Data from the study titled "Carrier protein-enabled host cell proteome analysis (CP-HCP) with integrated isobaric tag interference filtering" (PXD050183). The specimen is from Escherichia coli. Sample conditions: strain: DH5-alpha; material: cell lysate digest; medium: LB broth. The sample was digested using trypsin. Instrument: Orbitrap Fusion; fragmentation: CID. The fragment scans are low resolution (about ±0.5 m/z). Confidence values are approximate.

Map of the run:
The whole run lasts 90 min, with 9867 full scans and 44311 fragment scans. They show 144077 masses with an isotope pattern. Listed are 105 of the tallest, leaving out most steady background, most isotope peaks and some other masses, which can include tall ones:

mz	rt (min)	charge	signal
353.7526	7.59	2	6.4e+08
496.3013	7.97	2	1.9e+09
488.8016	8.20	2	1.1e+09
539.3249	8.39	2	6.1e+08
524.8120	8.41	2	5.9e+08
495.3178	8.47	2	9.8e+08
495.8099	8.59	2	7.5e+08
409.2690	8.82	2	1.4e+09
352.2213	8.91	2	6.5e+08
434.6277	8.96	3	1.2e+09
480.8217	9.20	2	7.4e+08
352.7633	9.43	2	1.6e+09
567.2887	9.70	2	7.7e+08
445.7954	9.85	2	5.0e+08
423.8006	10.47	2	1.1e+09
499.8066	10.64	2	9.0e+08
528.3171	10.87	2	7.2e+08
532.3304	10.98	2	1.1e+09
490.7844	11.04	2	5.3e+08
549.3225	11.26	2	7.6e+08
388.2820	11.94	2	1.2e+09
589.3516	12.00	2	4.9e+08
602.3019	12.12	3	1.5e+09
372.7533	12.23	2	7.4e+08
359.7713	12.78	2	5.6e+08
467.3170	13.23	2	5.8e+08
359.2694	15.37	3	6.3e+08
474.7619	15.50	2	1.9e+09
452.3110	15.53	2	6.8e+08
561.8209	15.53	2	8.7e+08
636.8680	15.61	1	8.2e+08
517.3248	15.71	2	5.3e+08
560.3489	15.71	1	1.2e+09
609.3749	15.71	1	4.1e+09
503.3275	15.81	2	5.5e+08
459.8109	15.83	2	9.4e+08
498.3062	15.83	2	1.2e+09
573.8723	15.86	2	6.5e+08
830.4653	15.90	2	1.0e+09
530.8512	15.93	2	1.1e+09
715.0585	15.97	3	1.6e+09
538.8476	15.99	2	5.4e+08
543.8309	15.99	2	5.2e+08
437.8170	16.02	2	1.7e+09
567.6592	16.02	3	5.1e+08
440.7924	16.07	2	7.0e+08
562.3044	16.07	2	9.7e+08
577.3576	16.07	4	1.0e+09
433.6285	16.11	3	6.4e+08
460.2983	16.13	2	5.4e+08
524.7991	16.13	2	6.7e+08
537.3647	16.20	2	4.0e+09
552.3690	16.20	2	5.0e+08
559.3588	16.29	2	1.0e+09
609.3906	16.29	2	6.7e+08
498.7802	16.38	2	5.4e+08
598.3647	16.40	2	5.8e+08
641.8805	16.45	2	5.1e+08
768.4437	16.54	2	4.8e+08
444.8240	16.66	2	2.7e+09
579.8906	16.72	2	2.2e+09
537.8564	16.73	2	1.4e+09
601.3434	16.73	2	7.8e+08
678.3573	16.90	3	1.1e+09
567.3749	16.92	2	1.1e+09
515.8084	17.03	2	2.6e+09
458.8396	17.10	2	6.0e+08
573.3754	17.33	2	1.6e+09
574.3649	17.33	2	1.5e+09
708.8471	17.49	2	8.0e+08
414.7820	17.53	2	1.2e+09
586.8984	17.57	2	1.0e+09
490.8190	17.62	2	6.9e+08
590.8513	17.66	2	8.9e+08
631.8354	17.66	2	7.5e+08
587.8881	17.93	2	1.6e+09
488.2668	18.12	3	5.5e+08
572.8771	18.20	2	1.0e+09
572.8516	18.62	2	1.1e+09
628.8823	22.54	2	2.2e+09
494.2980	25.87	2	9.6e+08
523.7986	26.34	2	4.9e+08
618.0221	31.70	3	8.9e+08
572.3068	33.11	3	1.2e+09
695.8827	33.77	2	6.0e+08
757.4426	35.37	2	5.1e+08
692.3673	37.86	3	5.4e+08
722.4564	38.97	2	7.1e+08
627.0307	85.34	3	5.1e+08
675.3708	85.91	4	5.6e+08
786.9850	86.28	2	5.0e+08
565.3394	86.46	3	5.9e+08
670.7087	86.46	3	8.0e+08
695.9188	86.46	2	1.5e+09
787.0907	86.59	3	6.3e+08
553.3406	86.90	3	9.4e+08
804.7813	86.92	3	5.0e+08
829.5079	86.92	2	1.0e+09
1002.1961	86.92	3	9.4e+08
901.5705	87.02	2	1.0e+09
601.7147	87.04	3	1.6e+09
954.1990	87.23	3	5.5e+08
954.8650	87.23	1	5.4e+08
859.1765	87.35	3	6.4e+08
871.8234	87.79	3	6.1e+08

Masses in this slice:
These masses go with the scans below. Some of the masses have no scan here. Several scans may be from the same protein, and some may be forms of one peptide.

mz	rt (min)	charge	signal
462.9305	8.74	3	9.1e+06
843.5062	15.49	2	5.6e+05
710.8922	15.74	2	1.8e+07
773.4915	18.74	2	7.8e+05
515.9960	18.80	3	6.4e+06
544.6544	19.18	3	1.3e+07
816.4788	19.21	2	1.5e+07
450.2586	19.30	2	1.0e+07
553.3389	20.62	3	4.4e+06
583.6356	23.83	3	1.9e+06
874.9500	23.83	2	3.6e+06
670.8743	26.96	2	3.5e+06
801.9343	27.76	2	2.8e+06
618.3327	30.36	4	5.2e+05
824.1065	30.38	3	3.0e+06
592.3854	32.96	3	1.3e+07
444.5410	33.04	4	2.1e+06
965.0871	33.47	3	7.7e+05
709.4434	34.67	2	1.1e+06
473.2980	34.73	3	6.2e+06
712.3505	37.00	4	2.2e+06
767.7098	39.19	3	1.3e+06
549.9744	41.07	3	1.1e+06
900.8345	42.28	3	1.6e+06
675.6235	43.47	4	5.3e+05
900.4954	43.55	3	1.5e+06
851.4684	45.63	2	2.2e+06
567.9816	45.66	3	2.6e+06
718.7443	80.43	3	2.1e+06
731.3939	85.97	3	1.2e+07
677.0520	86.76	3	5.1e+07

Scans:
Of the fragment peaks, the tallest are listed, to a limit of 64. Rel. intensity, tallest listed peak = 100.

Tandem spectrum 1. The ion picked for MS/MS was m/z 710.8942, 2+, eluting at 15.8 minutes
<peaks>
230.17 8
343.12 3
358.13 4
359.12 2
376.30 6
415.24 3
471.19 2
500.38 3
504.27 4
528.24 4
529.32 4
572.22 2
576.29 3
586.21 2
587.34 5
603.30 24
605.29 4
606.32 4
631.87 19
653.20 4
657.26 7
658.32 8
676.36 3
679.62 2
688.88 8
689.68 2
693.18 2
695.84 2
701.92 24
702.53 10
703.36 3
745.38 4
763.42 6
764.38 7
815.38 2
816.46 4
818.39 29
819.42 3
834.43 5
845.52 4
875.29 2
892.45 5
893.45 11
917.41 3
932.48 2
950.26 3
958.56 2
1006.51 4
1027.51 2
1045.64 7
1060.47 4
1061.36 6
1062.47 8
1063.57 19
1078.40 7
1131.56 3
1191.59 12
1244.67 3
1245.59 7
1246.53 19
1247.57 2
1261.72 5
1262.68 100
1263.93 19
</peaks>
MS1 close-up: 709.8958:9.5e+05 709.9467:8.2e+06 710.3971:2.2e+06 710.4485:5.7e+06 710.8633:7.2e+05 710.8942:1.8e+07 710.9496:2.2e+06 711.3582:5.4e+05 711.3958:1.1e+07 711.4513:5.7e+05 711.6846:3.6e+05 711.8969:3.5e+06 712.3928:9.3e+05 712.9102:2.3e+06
Annotated peaks: 376.30 [y1+ +K(+229.16)], 576.29 [y3+ +AE], 893.45 [y6+ +DSD], 1006.51 [y7+ +L], 1063.57 [y8+ +G], 415.24 [b2+ +(+229.16)-QG], 528.24 [b3+ +L], 845.52 [b6+ +DSD], 1027.51 [b8-H2O+], 500.38 [a3+], 701.92 [precursor-H2O++]
Sequence: (+229.16)-QGLDSDAEK(+229.16) (0.55)
Source protein: Thiol:disulfide interchange protein DsbC (dsbC, P0AEG7), if the peptide is right

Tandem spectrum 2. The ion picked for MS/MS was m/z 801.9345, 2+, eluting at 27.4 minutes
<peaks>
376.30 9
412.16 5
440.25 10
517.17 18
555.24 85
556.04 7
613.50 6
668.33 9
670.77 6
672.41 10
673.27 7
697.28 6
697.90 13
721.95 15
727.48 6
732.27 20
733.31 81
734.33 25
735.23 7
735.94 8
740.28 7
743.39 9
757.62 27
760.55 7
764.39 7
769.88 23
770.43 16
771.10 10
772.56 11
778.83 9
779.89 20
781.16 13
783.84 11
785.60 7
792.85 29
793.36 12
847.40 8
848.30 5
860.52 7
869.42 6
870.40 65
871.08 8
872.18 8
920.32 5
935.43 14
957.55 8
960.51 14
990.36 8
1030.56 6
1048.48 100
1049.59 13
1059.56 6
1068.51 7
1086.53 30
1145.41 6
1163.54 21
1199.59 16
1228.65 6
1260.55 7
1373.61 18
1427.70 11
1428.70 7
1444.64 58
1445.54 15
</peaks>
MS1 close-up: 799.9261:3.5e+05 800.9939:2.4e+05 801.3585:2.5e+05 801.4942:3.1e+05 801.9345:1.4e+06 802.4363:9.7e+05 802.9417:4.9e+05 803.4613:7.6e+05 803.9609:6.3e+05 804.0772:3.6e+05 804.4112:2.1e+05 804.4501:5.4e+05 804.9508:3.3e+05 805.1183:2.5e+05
Annotated peaks: 517.17 [y4+], 733.31 [y6+ +SE], 935.43 [y8+ +SD], 1048.48 [y9+ +I], 1163.54 [y10+ +D], 440.25 [b2+ +(+229.16)-PI], 555.24 [b3+ +D], 668.33 [b4+ +I], 870.40 [b6+ +SD], 957.55 [b7+ +S], 1086.53 [b8+ +E], 1199.59 [b9+ +L], 1428.70 [b11+ +TQ], 1030.56 [y9-H2O+], 1145.41 [y10-H2O+], 1068.51 [b8-H2O+], 412.16 [a2+], 727.48 [a5+], 792.85 [precursor-H2O++], 734.33 [y6+ M+1], 1049.59 [y9+ M+1]
Sequence: (+229.16)-PIDISDSELTQR (0.99)
Source protein: Universal stress protein F (uspF, P37903)

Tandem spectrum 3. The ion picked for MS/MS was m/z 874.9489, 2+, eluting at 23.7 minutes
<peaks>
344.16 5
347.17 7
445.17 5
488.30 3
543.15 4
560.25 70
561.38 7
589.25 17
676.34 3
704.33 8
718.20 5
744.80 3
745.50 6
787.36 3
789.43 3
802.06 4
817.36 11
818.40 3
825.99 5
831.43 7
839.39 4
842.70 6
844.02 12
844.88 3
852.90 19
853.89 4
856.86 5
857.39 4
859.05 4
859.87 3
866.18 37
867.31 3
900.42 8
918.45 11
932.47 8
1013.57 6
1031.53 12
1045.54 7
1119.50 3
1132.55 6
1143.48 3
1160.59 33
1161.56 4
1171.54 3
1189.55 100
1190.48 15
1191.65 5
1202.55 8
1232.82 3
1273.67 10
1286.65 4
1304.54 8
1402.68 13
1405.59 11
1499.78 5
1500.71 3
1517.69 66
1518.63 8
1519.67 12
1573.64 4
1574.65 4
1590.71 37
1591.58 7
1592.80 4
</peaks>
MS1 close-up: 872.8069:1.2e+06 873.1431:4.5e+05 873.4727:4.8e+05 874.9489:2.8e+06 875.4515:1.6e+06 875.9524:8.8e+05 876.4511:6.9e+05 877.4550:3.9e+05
Annotated peaks: 347.17 [y3+ +DGR], 589.25 [y5+ +LE], 718.20 [y6+ +E], 831.43 [y7+ +L], 932.47 [y8+ +T], 1045.54 [y9+ +L], 1189.55 [y11+ +GS], 1304.54 [y12+ +D], 1405.59 [y13+ +T], 344.16 [b1+ +(+229.16)-N], 445.17 [b2+ +T], 560.25 [b3+ +D], 704.33 [b5+ +GS], 817.36 [b6+ +L], 918.45 [b7+ +T], 1031.53 [b8+ +L], 1160.59 [b9+ +E], 1273.67 [b10+ +L], 1402.68 [b11+ +E], 1517.69 [b12+ +D], 1171.54 [y11-H2O+], 1286.65 [y12-H2O+], 543.15 [b3-NH3+], 900.42 [b7-H2O+], 1013.57 [b8-H2O+], 1143.48 [b9-NH3+], 1499.78 [b12-H2O+], 676.34 [a5+], 789.43 [a6+], 866.18 [precursor-H2O++], 561.38 [b3+ M+1], 818.40 [b6+ M+1], 1161.56 [b9+ M+1], 1190.48 [y11+ M+1], 1518.63 [b12+ M+1]
Sequence: (+229.16)-NTDGSLTLELEDGR (0.99)
Source protein: Glutathione reductase (gor, P06715)

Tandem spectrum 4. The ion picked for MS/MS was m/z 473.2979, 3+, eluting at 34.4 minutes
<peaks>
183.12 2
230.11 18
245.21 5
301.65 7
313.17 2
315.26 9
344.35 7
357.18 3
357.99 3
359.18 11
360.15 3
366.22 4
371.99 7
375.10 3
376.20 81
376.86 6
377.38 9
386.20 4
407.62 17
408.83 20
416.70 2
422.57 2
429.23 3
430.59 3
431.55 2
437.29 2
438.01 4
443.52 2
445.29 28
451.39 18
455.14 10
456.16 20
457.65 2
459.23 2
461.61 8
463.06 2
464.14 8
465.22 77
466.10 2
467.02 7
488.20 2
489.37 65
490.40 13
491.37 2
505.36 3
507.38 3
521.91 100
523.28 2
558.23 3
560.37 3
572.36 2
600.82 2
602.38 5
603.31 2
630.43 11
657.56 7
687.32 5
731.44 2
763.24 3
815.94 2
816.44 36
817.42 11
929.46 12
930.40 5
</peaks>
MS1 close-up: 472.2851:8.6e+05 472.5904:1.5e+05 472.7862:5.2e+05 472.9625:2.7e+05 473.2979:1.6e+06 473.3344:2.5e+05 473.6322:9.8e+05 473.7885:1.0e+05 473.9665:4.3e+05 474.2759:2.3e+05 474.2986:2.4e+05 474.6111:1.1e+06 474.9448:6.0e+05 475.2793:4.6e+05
Annotated peaks: 376.20 [y1+ +K(+229.16)], 489.37 [y2+ +I], 245.21 [y2++], 602.38 [y3+ +I], 731.44 [y4+ +E], 366.22 [y4++], 445.29 [b2+ +(+229.16)-SQ], 687.32 [b4+ +LE], 344.35 [b4++], 816.44 [b5+ +E], 408.83 [b5++], 929.46 [b6+ +I], 465.22 [b6++], 521.91 [b7++ +I], 359.18 [y1-NH3+], 360.15 [y1-NH3+ M+1], 490.40 [y2+ M+1], 603.31 [y3+ M+1], 817.42 [b5+ M+1], 930.40 [b6+ M+1]
Sequence: (+229.16)-SQLEEIIK(+229.16) (0.99)
Source protein: Universal stress protein F (uspF, P37903)

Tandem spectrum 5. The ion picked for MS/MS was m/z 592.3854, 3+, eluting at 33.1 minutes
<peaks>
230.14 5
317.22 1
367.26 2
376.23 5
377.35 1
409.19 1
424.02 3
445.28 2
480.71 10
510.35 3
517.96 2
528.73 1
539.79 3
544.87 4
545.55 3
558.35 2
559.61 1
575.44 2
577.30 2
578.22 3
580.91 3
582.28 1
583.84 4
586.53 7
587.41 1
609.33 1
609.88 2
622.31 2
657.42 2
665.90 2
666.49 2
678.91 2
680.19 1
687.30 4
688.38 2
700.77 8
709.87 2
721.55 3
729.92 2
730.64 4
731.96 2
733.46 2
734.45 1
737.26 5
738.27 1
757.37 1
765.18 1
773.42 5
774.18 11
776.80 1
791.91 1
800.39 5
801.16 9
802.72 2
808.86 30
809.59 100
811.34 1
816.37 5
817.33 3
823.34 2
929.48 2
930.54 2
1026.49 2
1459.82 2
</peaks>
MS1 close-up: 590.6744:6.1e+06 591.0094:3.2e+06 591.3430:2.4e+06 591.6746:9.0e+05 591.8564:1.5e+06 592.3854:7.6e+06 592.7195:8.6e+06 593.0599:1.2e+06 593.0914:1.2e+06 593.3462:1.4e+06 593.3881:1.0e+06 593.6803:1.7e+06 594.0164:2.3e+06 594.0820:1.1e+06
Against scan 4, this peptide measures about 357.26 Da heavier. Recurring here: that scan's b4+, b5+, b6+ and y1+. Shifted by that mass, divided by the ion's charge: scan 4's y2++ to 424.02 (y3++ here), y4++ to 544.87 (y5++ here).
Annotated peaks: 376.23 [y1+ +K(+229.16)], 733.46 [y2+ +K(+229.16)], 424.02 [y3++ +I], 480.71 [y4++ +I], 544.87 [y5++ +E], 665.90 [y7++ +LE], 729.92 [y8++ +Q], 687.30 [b4+], 816.37 [b5+ +E], 929.48 [b6+ +I], 586.53 [precursor-H2O+++], 377.35 [y1+ M+1], 688.38 [b4+ M+1], 817.33 [b5+ M+1]
Sequence: (+229.16)-SQLEEIIK(+229.16)K(+229.16) (0.99)
Source protein: Universal stress protein F (uspF, P37903)

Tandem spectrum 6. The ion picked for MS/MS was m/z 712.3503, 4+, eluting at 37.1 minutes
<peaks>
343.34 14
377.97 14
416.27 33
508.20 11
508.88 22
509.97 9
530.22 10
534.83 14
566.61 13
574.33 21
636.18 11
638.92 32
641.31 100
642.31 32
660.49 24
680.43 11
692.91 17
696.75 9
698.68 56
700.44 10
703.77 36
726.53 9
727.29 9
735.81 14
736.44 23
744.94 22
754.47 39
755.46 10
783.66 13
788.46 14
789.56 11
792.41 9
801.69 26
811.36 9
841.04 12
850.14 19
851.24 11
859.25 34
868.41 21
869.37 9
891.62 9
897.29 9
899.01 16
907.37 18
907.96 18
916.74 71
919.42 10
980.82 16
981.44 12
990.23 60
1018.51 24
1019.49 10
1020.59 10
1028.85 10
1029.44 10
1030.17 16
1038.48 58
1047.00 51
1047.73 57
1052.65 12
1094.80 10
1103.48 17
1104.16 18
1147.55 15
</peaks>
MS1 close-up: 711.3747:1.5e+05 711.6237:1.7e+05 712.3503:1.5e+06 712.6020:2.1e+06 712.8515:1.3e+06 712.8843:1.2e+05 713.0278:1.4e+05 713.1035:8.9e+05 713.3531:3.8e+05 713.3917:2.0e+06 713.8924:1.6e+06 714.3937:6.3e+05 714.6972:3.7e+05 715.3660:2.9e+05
Annotated peaks: 343.34 [y5++], 680.43 [y11++], 801.69 [y13++ +IE], 859.25 [y14++ +D], 916.74 [y15++ +D], 990.23 [y16++ +F], 1047.00 [y17++ +N], 698.68 [y17+++], 1103.48 [y18++ +I], 416.27 [b2+ +(+229.16)-GE], 641.31 [b4+ +PQ], 754.47 [b5+ +I], 868.41 [b6+ +N], 642.31 [b4+ M+1], 755.46 [b5+ M+1], 869.37 [b6+ M+1]
Sequence: (+229.16)-GEPQINFDDIELDDTDDRRPTR (0.99)
Source protein: Cell division protein DamX (damX, Q8X826)

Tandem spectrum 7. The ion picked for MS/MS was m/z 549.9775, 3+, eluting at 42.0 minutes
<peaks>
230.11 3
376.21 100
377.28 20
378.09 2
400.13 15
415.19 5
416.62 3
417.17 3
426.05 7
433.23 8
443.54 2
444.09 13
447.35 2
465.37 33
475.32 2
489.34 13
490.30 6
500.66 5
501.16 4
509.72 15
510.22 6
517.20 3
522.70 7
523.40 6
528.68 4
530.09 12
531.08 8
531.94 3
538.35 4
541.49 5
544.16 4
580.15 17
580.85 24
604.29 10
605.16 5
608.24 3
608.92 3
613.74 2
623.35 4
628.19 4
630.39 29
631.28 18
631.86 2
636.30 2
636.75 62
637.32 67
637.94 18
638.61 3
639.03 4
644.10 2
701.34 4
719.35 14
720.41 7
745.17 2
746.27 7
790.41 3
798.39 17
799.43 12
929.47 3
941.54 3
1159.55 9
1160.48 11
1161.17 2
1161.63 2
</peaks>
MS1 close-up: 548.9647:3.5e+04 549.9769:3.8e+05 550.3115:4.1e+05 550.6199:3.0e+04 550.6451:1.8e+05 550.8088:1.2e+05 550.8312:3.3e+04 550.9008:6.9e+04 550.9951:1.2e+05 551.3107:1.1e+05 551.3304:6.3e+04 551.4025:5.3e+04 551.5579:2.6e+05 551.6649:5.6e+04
Annotated peaks: 376.21 [y1+ +K(+229.16)], 489.34 [y2+ +L], 604.29 [y3+ +D], 719.35 [y4+ +D], 509.72 [y7++ +PAM], 517.20 [b3+ +(+229.16)-SAE], 630.39 [b4+ +L], 798.39 [b6+ +PA], 400.13 [b6++], 929.47 [b7+ +M], 465.37 [b7++], 522.70 [b8++ +D], 1159.55 [b9+ +D], 580.15 [b9++], 637.32 [b10++ +L], 701.34 [y4-H2O+], 377.28 [y1+ M+1], 605.16 [y3+ M+1], 720.41 [y4+ M+1]
Sequence: (+229.16)-SAELPAMDDLK(+229.16) (0.99)
Source protein: Universal stress protein F (uspF, P37903)

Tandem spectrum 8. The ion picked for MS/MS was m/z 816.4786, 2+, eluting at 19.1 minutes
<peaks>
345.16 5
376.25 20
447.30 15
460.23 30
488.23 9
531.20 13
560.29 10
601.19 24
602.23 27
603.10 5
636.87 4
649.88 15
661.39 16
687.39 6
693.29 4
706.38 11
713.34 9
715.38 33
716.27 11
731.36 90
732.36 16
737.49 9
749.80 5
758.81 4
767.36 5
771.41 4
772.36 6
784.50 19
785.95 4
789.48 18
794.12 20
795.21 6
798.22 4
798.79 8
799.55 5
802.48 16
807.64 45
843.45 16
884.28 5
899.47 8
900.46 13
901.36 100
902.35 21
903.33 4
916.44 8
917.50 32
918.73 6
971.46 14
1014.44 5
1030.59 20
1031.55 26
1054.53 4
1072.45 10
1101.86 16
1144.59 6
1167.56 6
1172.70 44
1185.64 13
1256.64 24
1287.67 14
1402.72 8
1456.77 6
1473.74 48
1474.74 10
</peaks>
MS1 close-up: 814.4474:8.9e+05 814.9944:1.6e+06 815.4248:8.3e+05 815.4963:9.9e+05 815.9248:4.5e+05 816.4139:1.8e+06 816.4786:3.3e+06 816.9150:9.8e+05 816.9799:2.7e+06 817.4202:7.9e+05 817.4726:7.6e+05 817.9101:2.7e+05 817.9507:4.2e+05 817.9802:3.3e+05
Annotated peaks: 376.25 [y1+ +K(+229.16)], 447.30 [y2+ +A], 560.29 [y3+ +L], 661.39 [y4+ +T], 789.48 [y5+ +Q], 917.50 [y6+ +Q], 1030.59 [y7+ +I], 1101.86 [y8+ +A], 1172.70 [y9+ +A], 1287.67 [y10+ +D], 345.16 [b1+ +(+229.16)-D], 460.23 [b2+ +D], 531.20 [b3+ +A], 602.23 [b4+ +A], 715.38 [b5+ +I], 843.45 [b6+ +Q], 971.46 [b7+ +Q], 1072.45 [b8+ +T], 1185.64 [b9+ +L], 1256.64 [b10+ +A], 771.41 [y5-H2O+], 772.36 [y5-NH3+], 899.47 [y6-H2O+], 900.46 [y6-NH3+], 1054.53 [b8-H2O+], 1167.56 [b9-H2O+], 687.39 [a5+], 807.64 [precursor-H2O++], 603.10 [b4+ M+1], 716.27 [b5+ M+1]
Sequence: (+229.16)-DDAAIQQTLAK(+229.16) (0.99)
Source protein: Thiol:disulfide interchange protein DsbC (dsbC, P0AEG7)

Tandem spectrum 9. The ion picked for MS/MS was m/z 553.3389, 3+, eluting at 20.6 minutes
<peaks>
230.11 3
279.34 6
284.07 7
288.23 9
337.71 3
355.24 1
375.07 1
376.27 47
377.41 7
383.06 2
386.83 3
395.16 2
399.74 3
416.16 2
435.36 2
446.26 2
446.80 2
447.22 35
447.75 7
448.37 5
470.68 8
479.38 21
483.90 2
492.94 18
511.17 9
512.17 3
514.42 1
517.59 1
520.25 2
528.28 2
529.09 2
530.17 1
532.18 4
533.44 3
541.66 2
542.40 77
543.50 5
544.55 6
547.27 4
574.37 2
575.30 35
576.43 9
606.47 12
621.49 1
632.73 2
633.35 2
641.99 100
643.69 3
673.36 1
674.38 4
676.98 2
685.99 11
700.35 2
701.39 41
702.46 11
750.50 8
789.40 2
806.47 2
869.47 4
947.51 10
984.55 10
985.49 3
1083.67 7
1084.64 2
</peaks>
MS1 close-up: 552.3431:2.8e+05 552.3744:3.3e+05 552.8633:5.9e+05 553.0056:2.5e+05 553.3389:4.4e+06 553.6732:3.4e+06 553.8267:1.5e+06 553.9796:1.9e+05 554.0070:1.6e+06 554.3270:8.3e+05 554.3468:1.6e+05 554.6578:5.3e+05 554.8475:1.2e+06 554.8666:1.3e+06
Annotated peaks: 376.27 [y1+ +K(+229.16)], 447.22 [y2+ +A], 575.30 [y3+ +Q], 288.23 [y3++], 674.38 [y4+ +V], 337.71 [y4++], 479.38 [y7++ +PAD], 701.39 [b5+], 399.74 [b6++ +P], 869.47 [b7+ +A], 984.55 [b8+ +D], 492.94 [b8++], 1083.67 [b9+ +V], 542.40 [b9++], 606.47 [b10++ +Q], 641.99 [b11++ +A], 483.90 [b8-H2O++], 533.44 [b9-H2O++], 377.41 [y1+ M+1], 576.43 [y3+ M+1], 702.46 [b5+ M+1], 985.49 [b8+ M+1], 1084.64 [b9+ M+1]
Sequence: (+229.16)-AVSTLPADVQAK(+229.16) (0.99)
Source protein: Cell division protein DamX (damX, Q8X826)

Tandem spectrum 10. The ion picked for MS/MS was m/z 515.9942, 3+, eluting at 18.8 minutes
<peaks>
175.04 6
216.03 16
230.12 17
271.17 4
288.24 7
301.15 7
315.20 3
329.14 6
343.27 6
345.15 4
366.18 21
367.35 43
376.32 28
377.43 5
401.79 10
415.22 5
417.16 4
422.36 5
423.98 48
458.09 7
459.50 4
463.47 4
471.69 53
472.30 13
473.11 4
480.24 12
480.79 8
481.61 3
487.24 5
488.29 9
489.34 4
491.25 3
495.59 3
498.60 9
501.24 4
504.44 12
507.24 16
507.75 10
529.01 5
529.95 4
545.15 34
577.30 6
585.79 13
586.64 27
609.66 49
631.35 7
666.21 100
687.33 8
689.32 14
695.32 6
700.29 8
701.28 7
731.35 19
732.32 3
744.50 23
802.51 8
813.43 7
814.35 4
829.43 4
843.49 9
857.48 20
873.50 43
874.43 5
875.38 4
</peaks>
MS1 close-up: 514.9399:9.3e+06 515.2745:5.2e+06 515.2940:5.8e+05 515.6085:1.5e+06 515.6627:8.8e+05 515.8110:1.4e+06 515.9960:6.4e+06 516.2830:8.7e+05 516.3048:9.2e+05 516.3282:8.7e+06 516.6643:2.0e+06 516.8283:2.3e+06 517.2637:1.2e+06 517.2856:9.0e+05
Relative to scan 5, the neutral mass is about 229.17 Da lighter. The peaks in common include scan 5's y1+, y3++, y4++, y5++ and y7++. Moved by the same mass: that scan's b4+ to 458.09, b6+ to 700.29.
Annotated peaks: 376.32 [y1+ +K(+229.16)], 367.35 [y2++ +K(+229.16)], 423.98 [y3++ +I], 480.24 [y4++ +I], 545.15 [y5++ +E], 609.66 [y6++ +E], 666.21 [y7++ +L], 216.03 [b2+ +SQ], 329.14 [b3+ +L], 458.09 [b4+ +E], 230.12 [b4++], 700.29 [b6+ +EI], 813.43 [b7+ +I], 585.79 [b8++ +K(+229.16)], 301.15 [a3+], 377.43 [y1+ M+1], 814.35 [b7+ M+1]
Sequence: SQLEEIIK(+229.16)K(+229.16) (0.99)
Source protein: Universal stress protein F (uspF, P37903)

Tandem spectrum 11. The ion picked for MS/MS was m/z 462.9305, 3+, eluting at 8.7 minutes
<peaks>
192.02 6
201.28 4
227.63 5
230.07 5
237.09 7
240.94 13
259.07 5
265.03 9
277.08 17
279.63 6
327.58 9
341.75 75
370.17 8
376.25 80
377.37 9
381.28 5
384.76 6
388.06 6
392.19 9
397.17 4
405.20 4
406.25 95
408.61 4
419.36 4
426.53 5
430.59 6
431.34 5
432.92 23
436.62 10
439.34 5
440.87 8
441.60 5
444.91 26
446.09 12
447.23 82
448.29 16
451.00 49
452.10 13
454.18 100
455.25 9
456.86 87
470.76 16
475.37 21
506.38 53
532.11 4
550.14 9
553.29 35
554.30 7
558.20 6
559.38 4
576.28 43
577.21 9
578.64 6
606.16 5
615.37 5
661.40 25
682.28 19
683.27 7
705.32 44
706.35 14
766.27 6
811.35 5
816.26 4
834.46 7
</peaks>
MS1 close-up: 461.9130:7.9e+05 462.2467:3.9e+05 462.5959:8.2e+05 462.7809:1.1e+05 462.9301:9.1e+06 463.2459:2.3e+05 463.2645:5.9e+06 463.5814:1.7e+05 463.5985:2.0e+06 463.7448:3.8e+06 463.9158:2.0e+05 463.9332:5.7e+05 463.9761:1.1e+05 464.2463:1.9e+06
Annotated peaks: 376.25 [y1+ +K(+229.16)], 447.23 [y2+ +A], 576.28 [y3+ +E], 705.32 [y4+ +E], 834.46 [y5+ +E], 454.18 [b2+ +(+229.16)-SH], 553.29 [b3+ +V], 277.08 [b3++], 682.28 [b4+ +E], 341.75 [b4++], 811.35 [b5+ +E], 406.25 [b5++], 470.76 [b6++ +E], 506.38 [b7++ +A], 456.86 [precursor-H2O+++], 377.37 [y1+ M+1], 448.29 [y2+ M+1], 455.25 [b2+ M+1], 554.30 [b3+ M+1], 577.21 [y3+ M+1], 683.27 [b4+ M+1], 706.35 [y4+ M+1]
Sequence: (+229.16)-SHVEEEAK(+229.16) (0.99)
Source protein: Universal stress protein F (uspF, P37903)

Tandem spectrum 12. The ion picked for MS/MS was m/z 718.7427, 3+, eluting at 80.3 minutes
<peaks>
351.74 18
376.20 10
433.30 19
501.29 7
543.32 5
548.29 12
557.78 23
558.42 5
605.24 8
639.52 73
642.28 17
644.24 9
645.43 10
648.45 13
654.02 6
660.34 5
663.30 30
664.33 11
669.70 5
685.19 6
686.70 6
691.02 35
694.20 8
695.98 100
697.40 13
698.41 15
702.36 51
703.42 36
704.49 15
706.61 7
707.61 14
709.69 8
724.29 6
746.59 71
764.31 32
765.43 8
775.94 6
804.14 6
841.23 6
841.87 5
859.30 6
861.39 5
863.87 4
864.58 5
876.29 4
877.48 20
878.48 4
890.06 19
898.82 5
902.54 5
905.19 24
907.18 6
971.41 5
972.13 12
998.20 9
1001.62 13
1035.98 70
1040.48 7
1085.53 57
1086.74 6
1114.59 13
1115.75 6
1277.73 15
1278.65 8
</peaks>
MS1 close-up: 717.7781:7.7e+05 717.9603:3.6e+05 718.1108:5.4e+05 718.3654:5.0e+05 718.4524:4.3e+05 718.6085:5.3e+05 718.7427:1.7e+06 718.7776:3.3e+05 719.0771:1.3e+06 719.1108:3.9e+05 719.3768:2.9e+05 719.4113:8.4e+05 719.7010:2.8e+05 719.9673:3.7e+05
Annotated peaks: 376.20 [y1+ +K(+229.16)], 433.30 [y2+ +G], 548.29 [y3+ +D], 663.30 [y4+ +D], 764.31 [y5+ +T], 877.48 [y6+ +I], 1040.48 [y7+ +Y], 543.32 [b3+ +(+229.16)-TVL], 902.54 [b7+], 1001.62 [b8+ +V], 501.29 [b8++], 1114.59 [b9+ +L], 557.78 [b9++], 1277.73 [b10+ +Y], 639.52 [b10++], 695.98 [b11++ +I], 746.59 [b12++ +T], 804.14 [b13++ +D], 861.39 [b14++ +D], 890.06 [b15++ +G], 645.43 [y4-H2O+], 664.33 [y4+ M+1], 765.43 [y5+ M+1], 878.48 [y6+ M+1], 1115.75 [b9+ M+1], 1278.65 [b10+ M+1]
Sequence: (+229.16)-TVLTNSGVLYITDDGK(+229.16) (0.99)
Source protein: Thiol:disulfide interchange protein DsbC (dsbC, P0AEG7)

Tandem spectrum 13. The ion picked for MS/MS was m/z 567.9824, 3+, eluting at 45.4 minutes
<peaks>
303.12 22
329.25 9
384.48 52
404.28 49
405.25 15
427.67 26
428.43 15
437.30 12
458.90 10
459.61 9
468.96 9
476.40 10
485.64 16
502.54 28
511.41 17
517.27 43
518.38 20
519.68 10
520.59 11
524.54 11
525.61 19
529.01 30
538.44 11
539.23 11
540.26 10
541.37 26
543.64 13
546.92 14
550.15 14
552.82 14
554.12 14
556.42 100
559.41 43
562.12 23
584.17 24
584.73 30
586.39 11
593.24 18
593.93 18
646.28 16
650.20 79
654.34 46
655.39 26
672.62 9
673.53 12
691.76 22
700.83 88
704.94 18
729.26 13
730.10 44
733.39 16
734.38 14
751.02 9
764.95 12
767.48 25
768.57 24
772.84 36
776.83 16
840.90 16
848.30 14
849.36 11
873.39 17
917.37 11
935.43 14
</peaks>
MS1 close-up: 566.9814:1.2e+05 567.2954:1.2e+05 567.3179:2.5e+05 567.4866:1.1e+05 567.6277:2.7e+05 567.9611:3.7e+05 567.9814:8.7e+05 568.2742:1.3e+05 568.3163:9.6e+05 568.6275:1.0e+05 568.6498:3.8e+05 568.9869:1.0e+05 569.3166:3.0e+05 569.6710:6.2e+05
Compared with scan 2, the neutral mass is about 99.07 Da heavier. Recurring here: scan 2's y4+, y6+ and y8+. Shifted by that mass: that scan's b3+ to 654.34 (b4+ here), b4+ to 767.48 (b5+ here).
Annotated peaks: 303.12 [y2+ +QR], 404.28 [y3+ +T], 517.27 [y4+ +L], 646.28 [y5+ +E], 733.39 [y6+ +S], 848.30 [y7+ +D], 935.43 [y8+ +S], 329.25 [b1+ +(+229.16)-V], 654.34 [b4+ +PID], 767.48 [b5+ +I], 529.01 [b8++ +SDS], 593.24 [b9++ +E], 650.20 [b10++ +L], 700.83 [b11++ +T], 405.25 [y3+ M+1], 518.38 [y4+ M+1], 655.39 [b4+ M+1]
Sequence: (+229.16)-VPIDISDSELTQR (0.99)
Source protein: Universal stress protein F (uspF, P37903)

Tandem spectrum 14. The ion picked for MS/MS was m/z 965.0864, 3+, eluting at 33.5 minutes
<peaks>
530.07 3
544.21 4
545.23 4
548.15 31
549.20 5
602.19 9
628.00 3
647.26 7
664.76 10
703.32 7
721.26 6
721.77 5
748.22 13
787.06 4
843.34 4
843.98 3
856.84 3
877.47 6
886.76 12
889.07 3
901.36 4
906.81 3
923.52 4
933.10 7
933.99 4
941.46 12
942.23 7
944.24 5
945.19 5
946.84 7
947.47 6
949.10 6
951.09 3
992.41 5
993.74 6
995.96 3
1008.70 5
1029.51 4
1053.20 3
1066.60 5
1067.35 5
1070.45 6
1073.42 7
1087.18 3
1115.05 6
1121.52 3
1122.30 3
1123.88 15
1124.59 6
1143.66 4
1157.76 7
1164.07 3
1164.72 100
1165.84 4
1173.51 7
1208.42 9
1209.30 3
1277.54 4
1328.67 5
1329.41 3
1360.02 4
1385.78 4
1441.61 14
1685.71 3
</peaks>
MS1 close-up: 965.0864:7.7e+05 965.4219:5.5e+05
Annotated peaks: 548.15 [y4+], 647.26 [y5+ +V], 748.22 [y6+ +T], 877.47 [y7+ +E], 992.41 [y8+ +D], 1121.52 [y9+ +E], 1208.42 [y10+ +S], 602.19 [b3+ +(+229.16)-NEE], 941.46 [b6+ +PEI], 1070.45 [b7+ +E], 1328.67 [b9+ +EE], 664.76 [b9++], 1441.61 [b10+ +I], 1685.71 [b12+ +DE], 843.34 [b12++], 886.76 [b13++ +S], 1073.42 [b16++ +EDE], 1123.88 [b17++ +T], 1173.51 [b18++ +V], 1360.02 [b21++ +DEE], 1164.72 [b18-H2O++], 549.20 [y4+ M+1], 1209.30 [y10+ M+1]
Sequence: (+229.16)-NEEPEIEEEIDESEDETVDEER (0.99)
Source protein: Cell division protein DamX (damX, Q8X826)

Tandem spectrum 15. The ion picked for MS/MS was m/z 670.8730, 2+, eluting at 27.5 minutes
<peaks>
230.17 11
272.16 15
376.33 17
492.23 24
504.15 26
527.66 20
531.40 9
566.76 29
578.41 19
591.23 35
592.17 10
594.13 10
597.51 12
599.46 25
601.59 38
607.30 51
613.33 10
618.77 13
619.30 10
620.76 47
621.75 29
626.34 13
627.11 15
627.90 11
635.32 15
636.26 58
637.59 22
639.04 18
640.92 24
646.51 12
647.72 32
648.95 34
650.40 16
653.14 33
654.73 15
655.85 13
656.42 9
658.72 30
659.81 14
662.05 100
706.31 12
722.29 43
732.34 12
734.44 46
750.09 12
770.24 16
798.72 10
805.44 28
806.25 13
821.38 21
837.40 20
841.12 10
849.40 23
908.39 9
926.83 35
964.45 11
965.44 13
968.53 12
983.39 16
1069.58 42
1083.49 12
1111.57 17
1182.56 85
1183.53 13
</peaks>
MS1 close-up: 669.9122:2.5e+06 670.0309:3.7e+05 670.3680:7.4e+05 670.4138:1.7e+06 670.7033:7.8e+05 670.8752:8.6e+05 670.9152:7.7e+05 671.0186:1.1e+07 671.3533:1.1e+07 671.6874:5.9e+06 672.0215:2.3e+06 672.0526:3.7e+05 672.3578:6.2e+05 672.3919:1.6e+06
Annotated peaks: 376.33 [y1+ +K(+229.16)], 635.32 [y4+ +MAG], 734.44 [y5+ +V], 849.40 [y6+ +D], 964.45 [y7+ +D], 492.23 [b2+ +(+229.16)-FD], 607.30 [b3+ +D], 706.31 [b4+ +V], 837.40 [b5+ +M], 908.39 [b6+ +A], 965.44 [b7+ +G], 662.05 [precursor-H2O++]
Sequence: (+229.16)-FDDVMAGK(+229.16) (0.99)
Source protein: Thiol:disulfide interchange protein DsbC (dsbC, P0AEG7)

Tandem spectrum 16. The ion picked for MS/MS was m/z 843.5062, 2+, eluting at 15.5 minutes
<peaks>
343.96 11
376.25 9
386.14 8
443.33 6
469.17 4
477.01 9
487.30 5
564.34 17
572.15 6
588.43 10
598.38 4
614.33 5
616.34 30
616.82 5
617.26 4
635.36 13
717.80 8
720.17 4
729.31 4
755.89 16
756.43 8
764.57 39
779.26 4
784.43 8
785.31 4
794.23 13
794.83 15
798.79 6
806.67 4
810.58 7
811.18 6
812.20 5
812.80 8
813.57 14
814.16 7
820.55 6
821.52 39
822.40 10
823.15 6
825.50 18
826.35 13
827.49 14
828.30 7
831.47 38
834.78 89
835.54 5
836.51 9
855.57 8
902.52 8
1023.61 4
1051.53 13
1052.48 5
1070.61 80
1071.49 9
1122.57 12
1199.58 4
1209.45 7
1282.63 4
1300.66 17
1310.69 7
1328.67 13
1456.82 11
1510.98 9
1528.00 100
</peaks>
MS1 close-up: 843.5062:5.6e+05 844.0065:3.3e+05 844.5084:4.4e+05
Annotated peaks: 376.25 [y1+ +K(+229.16)], 564.34 [y3+ +ST], 635.36 [y4+ +A], 831.47 [y6+ +PV], 902.52 [y7+ +A], 1070.61 [y9+ +PA], 1199.58 [y10+ +E], 1300.66 [y11+ +T], 386.14 [b1+ +(+229.16)-R], 487.30 [b2+ +T], 616.34 [b3+ +E], 784.43 [b5+ +PA], 855.57 [b6+ +A], 477.01 [b7++ +P], 1051.53 [b8+ +V], 1122.57 [b9+ +A], 1310.69 [b11+ +ST], 813.57 [y6-H2O+], 469.17 [b2-H2O+], 598.38 [b3-H2O+], 588.43 [a3+], 756.43 [a5+], 827.49 [a6+], 1023.61 [a8+], 834.78 [precursor-H2O++], 785.31 [b5+ M+1], 1052.48 [b8+ M+1], 1071.49 [y9+ M+1]
Sequence: (+229.16)-RTEPAAPVASTK(+229.16) (0.99)
Source protein: Cell division protein DamX (damX, Q8X826)

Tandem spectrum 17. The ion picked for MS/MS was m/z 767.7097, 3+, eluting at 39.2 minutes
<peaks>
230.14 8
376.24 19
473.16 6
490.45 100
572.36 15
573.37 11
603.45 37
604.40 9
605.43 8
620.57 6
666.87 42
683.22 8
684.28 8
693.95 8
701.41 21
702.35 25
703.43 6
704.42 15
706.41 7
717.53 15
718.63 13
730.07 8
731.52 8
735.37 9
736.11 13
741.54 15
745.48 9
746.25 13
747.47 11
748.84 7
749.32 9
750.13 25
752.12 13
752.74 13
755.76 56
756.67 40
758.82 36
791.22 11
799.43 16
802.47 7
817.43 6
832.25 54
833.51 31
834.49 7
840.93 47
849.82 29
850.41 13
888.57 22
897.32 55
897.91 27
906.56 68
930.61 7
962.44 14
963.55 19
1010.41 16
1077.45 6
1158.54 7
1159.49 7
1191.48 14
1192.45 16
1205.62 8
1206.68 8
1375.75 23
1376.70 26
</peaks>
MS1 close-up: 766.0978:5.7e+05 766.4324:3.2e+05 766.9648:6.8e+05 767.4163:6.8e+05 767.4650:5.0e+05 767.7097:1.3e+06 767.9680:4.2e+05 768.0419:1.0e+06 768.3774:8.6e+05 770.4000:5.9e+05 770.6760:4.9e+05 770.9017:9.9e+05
Annotated peaks: 376.24 [y1+ +K(+229.16)], 490.45 [y2+ +N], 603.45 [y3+ +I], 704.42 [y4+ +T], 702.35 [y10++], 745.48 [b6+], 802.47 [b7+ +G], 748.84 [b13++], 799.43 [b14++ +T], 849.82 [b15++ +T], 906.56 [b16++ +I], 963.55 [b17++ +N], 741.54 [y11-H2O++], 840.93 [b15-H2O++], 604.40 [y3+ M+1]
Sequence: EAIHMYGPDYGFDTTINK(+229.16) (0.90)
Source protein: Glutathione reductase (gor, P06715)

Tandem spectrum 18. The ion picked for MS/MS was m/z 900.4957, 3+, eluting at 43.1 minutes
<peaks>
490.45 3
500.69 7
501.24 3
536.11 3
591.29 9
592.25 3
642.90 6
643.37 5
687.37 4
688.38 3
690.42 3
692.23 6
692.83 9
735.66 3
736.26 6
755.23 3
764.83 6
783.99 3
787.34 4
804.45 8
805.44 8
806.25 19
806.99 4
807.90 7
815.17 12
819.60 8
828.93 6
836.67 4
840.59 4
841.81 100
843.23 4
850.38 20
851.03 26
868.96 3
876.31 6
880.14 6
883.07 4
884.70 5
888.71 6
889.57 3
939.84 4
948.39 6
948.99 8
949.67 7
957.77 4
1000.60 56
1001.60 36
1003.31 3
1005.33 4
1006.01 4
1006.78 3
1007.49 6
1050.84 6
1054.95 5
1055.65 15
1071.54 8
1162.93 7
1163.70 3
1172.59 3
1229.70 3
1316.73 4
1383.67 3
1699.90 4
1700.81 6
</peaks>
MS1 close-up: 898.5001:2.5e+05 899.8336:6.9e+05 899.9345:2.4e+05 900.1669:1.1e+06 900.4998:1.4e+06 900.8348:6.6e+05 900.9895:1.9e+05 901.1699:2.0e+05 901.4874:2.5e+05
Annotated peaks: 490.45 [y2+ +NK(+229.16)], 591.29 [y3+ +T], 690.42 [y4+ +V], 804.45 [y5+ +N], 1000.60 [y7+ +PV], 1071.54 [y8+ +A], 1172.59 [y9+ +T], 1229.70 [y10+ +G], 1316.73 [y11+ +S], 642.90 [b9++], 1383.67 [b10+ +V], 692.83 [b10++], 815.17 [b13++ +SGT], 1699.90 [b14+ +A], 850.38 [b14++], 806.25 [b13-H2O++ or b13-NH3++], 841.81 [b14-H2O++ or b14-NH3++], 592.25 [y3+ M+1], 1001.60 [y7+ M+1]
Sequence: (+229.16)-HIIQGPMYDVSGTAPVNVTNK(+229.16) (0.99)
Source protein: Thiol:disulfide interchange protein DsbC (dsbC, P0AEG7)

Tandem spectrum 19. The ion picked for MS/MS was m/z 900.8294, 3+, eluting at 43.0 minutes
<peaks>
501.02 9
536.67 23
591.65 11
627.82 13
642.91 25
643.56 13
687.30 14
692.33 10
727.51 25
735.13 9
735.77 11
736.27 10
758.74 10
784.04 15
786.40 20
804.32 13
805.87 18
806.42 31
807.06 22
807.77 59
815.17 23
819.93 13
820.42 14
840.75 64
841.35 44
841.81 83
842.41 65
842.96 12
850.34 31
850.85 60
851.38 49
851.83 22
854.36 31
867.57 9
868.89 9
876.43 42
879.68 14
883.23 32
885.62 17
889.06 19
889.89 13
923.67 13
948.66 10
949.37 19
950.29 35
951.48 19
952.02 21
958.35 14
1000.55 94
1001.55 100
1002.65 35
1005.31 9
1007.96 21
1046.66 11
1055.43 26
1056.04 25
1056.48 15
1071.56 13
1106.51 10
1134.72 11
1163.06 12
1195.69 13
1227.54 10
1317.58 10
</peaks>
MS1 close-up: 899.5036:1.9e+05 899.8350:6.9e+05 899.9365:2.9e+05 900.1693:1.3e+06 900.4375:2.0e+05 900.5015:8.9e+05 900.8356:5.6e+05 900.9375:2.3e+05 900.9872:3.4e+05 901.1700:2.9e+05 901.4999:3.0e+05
Annotated peaks: 804.32 [y5+], 1000.55 [y7+ +PV], 501.02 [y7++], 1071.56 [y8+ +A], 642.91 [b9++], 692.33 [b10++ +V], 735.77 [b11++ +S], 815.17 [b13++ +GT], 850.85 [b14++ +A], 948.66 [b16++ +PV], 1055.43 [b18++ +NV], 1163.06 [b20++ +TN], 786.40 [y5-H2O+], 885.62 [y6-H2O+]
Sequence: (+229.16)-HIIQGPMYDVSGTAPVNVTNK(+229.16) picked at isotope +1 (0.85)
Source protein: Thiol:disulfide interchange protein DsbC (dsbC, P0AEG7)

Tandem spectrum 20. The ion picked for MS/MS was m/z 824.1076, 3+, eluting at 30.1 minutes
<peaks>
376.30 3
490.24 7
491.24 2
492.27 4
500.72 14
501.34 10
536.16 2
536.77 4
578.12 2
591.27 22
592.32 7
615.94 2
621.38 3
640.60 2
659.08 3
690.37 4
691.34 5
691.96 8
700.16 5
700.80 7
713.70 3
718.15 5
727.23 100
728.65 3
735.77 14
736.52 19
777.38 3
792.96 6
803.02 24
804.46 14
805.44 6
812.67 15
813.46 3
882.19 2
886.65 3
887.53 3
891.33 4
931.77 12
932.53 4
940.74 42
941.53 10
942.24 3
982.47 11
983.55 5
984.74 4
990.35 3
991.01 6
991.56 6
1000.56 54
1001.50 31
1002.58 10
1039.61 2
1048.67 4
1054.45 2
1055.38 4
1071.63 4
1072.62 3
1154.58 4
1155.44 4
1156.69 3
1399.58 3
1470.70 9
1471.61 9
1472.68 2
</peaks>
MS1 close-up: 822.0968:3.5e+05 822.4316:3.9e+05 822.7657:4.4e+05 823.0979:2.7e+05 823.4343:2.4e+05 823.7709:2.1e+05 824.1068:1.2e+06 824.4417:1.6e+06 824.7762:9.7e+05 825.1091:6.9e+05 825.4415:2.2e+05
Against scan 18, this peptide measures about 229.16 Da lighter. Shared peaks include that scan's y2+, y3+, y4+, y5+, y7+ and y8+. Shifted by that mass, divided by the ion's charge: scan 18's b10+ to 1154.58, b14+ to 1470.70, b14++ to 735.77.
Annotated peaks: 376.30 [y1+ +K(+229.16)], 490.24 [y2+ +N], 591.27 [y3+ +T], 690.37 [y4+ +V], 804.46 [y5+ +N], 1000.56 [y7+ +PV], 500.72 [y7++], 1071.63 [y8+ +A], 659.08 [y11++ +SGT], 492.27 [b4+], 777.38 [b7+ +GPM], 1055.38 [b9+ +YD], 1154.58 [b10+ +V], 621.38 [b11++ +S], 1399.58 [b13+ +GT], 1470.70 [b14+ +A], 735.77 [b14++], 940.74 [b18++], 991.01 [b19++ +T], 691.34 [b13-H2O++], 727.23 [b14-H2O++ or b14-NH3++], 931.77 [b18-H2O++ or b18-NH3++], 491.24 [y2+ M+1], 592.32 [y3+ M+1], 805.44 [y5+ M+1], 1001.50 [y7+ M+1], 1072.62 [y8+ M+1], 1471.61 [b14+ M+1]
Sequence: HIIQGPMYDVSGTAPVNVTNK(+229.16) (0.99)
Source protein: Thiol:disulfide interchange protein DsbC (dsbC, P0AEG7)

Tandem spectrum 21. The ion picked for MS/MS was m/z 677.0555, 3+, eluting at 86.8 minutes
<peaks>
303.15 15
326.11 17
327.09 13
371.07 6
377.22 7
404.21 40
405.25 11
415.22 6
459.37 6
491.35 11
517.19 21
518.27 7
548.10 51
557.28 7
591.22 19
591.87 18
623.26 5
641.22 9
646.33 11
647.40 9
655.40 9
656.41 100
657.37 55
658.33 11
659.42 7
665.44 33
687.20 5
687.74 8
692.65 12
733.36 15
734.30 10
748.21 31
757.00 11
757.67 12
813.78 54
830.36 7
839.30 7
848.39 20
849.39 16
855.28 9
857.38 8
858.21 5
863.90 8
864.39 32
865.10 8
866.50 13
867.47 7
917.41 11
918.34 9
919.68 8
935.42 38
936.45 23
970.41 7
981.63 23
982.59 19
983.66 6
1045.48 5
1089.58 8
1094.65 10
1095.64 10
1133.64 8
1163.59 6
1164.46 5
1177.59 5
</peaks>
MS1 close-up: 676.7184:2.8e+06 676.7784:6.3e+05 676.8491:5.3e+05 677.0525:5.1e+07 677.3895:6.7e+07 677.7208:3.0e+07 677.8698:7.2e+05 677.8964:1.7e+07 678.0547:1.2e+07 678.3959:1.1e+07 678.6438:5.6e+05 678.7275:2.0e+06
Relative to scan 13, the neutral mass is about 327.22 Da heavier. Recurring here: that scan's y2+, y3+, y4+, y5+, y6+, y7+ and y8+. Moved by the same mass, divided by the ion's charge: that scan's b1+ to 656.41 (b4+ here), b4+ to 981.63 (b7+ here), b5+ to 1094.65 (b8+ here), b8++ to 692.65 (b11++ here), b9++ to 757.00 (b12++ here).
Annotated peaks: 303.15 [y2+ +QR], 404.21 [y3+ +T], 517.19 [y4+ +L], 646.33 [y5+ +E], 733.36 [y6+ +S], 848.39 [y7+ +D], 935.42 [y8+ +S], 1163.59 [y10+ +DI], 687.20 [y12++ +PI], 557.28 [b3+ +(+229.16)-TIL], 656.41 [b4+ +V], 866.50 [b6+ +PI], 981.63 [b7+ +D], 1094.65 [b8+ +I], 548.10 [b8++], 591.22 [b9++ +S], 692.65 [b11++ +DS], 757.00 [b12++ +E], 813.78 [b13++ +L], 864.39 [b14++ +T], 830.36 [y7-H2O+], 917.41 [y8-H2O+], 459.37 [y8-H2O++], 748.21 [b12-H2O++], 405.25 [y3+ M+1], 518.27 [y4+ M+1], 657.37 [b4+ M+1], 867.47 [b6+ M+1], 936.45 [y8+ M+1], 1164.46 [y10+ M+1]
Sequence: (+229.16)-TILVPIDISDSELTQR (0.99)
Source protein: Universal stress protein F (uspF, P37903)

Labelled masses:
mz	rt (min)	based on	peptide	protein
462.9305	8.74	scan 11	(+229.16)-SHVEEEAK(+229.16)	uspF
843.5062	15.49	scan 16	(+229.16)-RTEPAAPVASTK(+229.16)	damX
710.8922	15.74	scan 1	(+229.16)-QGLDSDAEK(+229.16) (uncertain)	dsbC, if the peptide is right
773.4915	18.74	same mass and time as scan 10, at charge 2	SQLEEIIK(+229.16)K(+229.16)	uspF
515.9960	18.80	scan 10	SQLEEIIK(+229.16)K(+229.16)	uspF
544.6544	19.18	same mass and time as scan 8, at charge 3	(+229.16)-DDAAIQQTLAK(+229.16)	dsbC
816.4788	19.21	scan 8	(+229.16)-DDAAIQQTLAK(+229.16)	dsbC
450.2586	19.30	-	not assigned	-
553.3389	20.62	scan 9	(+229.16)-AVSTLPADVQAK(+229.16)	damX
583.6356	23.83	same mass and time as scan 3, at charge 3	(+229.16)-NTDGSLTLELEDGR	gor
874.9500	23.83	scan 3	(+229.16)-NTDGSLTLELEDGR	gor
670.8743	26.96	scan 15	(+229.16)-FDDVMAGK(+229.16)	dsbC
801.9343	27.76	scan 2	(+229.16)-PIDISDSELTQR	uspF
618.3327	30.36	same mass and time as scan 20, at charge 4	HIIQGPMYDVSGTAPVNVTNK(+229.16)	dsbC
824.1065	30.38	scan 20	HIIQGPMYDVSGTAPVNVTNK(+229.16)	dsbC
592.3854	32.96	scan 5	(+229.16)-SQLEEIIK(+229.16)K(+229.16)	uspF
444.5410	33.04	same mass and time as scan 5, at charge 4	(+229.16)-SQLEEIIK(+229.16)K(+229.16)	uspF
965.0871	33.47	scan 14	(+229.16)-NEEPEIEEEIDESEDETVDEER	damX
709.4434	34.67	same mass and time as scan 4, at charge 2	(+229.16)-SQLEEIIK(+229.16)	uspF
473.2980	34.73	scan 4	(+229.16)-SQLEEIIK(+229.16)	uspF
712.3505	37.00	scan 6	(+229.16)-GEPQINFDDIELDDTDDRRPTR	damX
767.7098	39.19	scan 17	EAIHMYGPDYGFDTTINK(+229.16)	gor
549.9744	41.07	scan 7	(+229.16)-SAELPAMDDLK(+229.16)	uspF
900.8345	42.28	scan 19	(+229.16)-HIIQGPMYDVSGTAPVNVTNK(+229.16) picked at isotope +1	dsbC
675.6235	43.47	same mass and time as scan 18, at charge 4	(+229.16)-HIIQGPMYDVSGTAPVNVTNK(+229.16)	dsbC
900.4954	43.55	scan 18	(+229.16)-HIIQGPMYDVSGTAPVNVTNK(+229.16)	dsbC
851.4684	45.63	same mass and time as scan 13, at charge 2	(+229.16)-VPIDISDSELTQR	uspF
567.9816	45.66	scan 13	(+229.16)-VPIDISDSELTQR	uspF
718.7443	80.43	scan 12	(+229.16)-TVLTNSGVLYITDDGK(+229.16)	dsbC
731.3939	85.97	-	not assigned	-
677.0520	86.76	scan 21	(+229.16)-TILVPIDISDSELTQR	uspF

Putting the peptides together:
- Scans 2, 4, 5, 7, 10, 11, 13 and 21: 7 peptides of Universal stress protein F (uspF, P37903). These scans cover residues 4-19, 22-29, 55-65 and 70-78 of its 144 residues.
- Scans 3 and 17: 2 peptides of Glutathione reductase (gor, P06715). These scans cover residues 61-78 and 237-250 of its 450 residues.
- Scans 6, 9, 14 and 16: 4 peptides of Cell division protein DamX (damX, Q8X826). These scans cover residues 35-56, 62-83, 285-296 and 402-413 of its 428 residues.
- Scans 8, 12, 15, 18, 19 and 20: 4 peptides of Thiol:disulfide interchange protein DsbC (dsbC, P0AEG7). These scans cover residues 21-31, 49-85 and 169-176 of its 236 residues. Scan 1 may belong here too.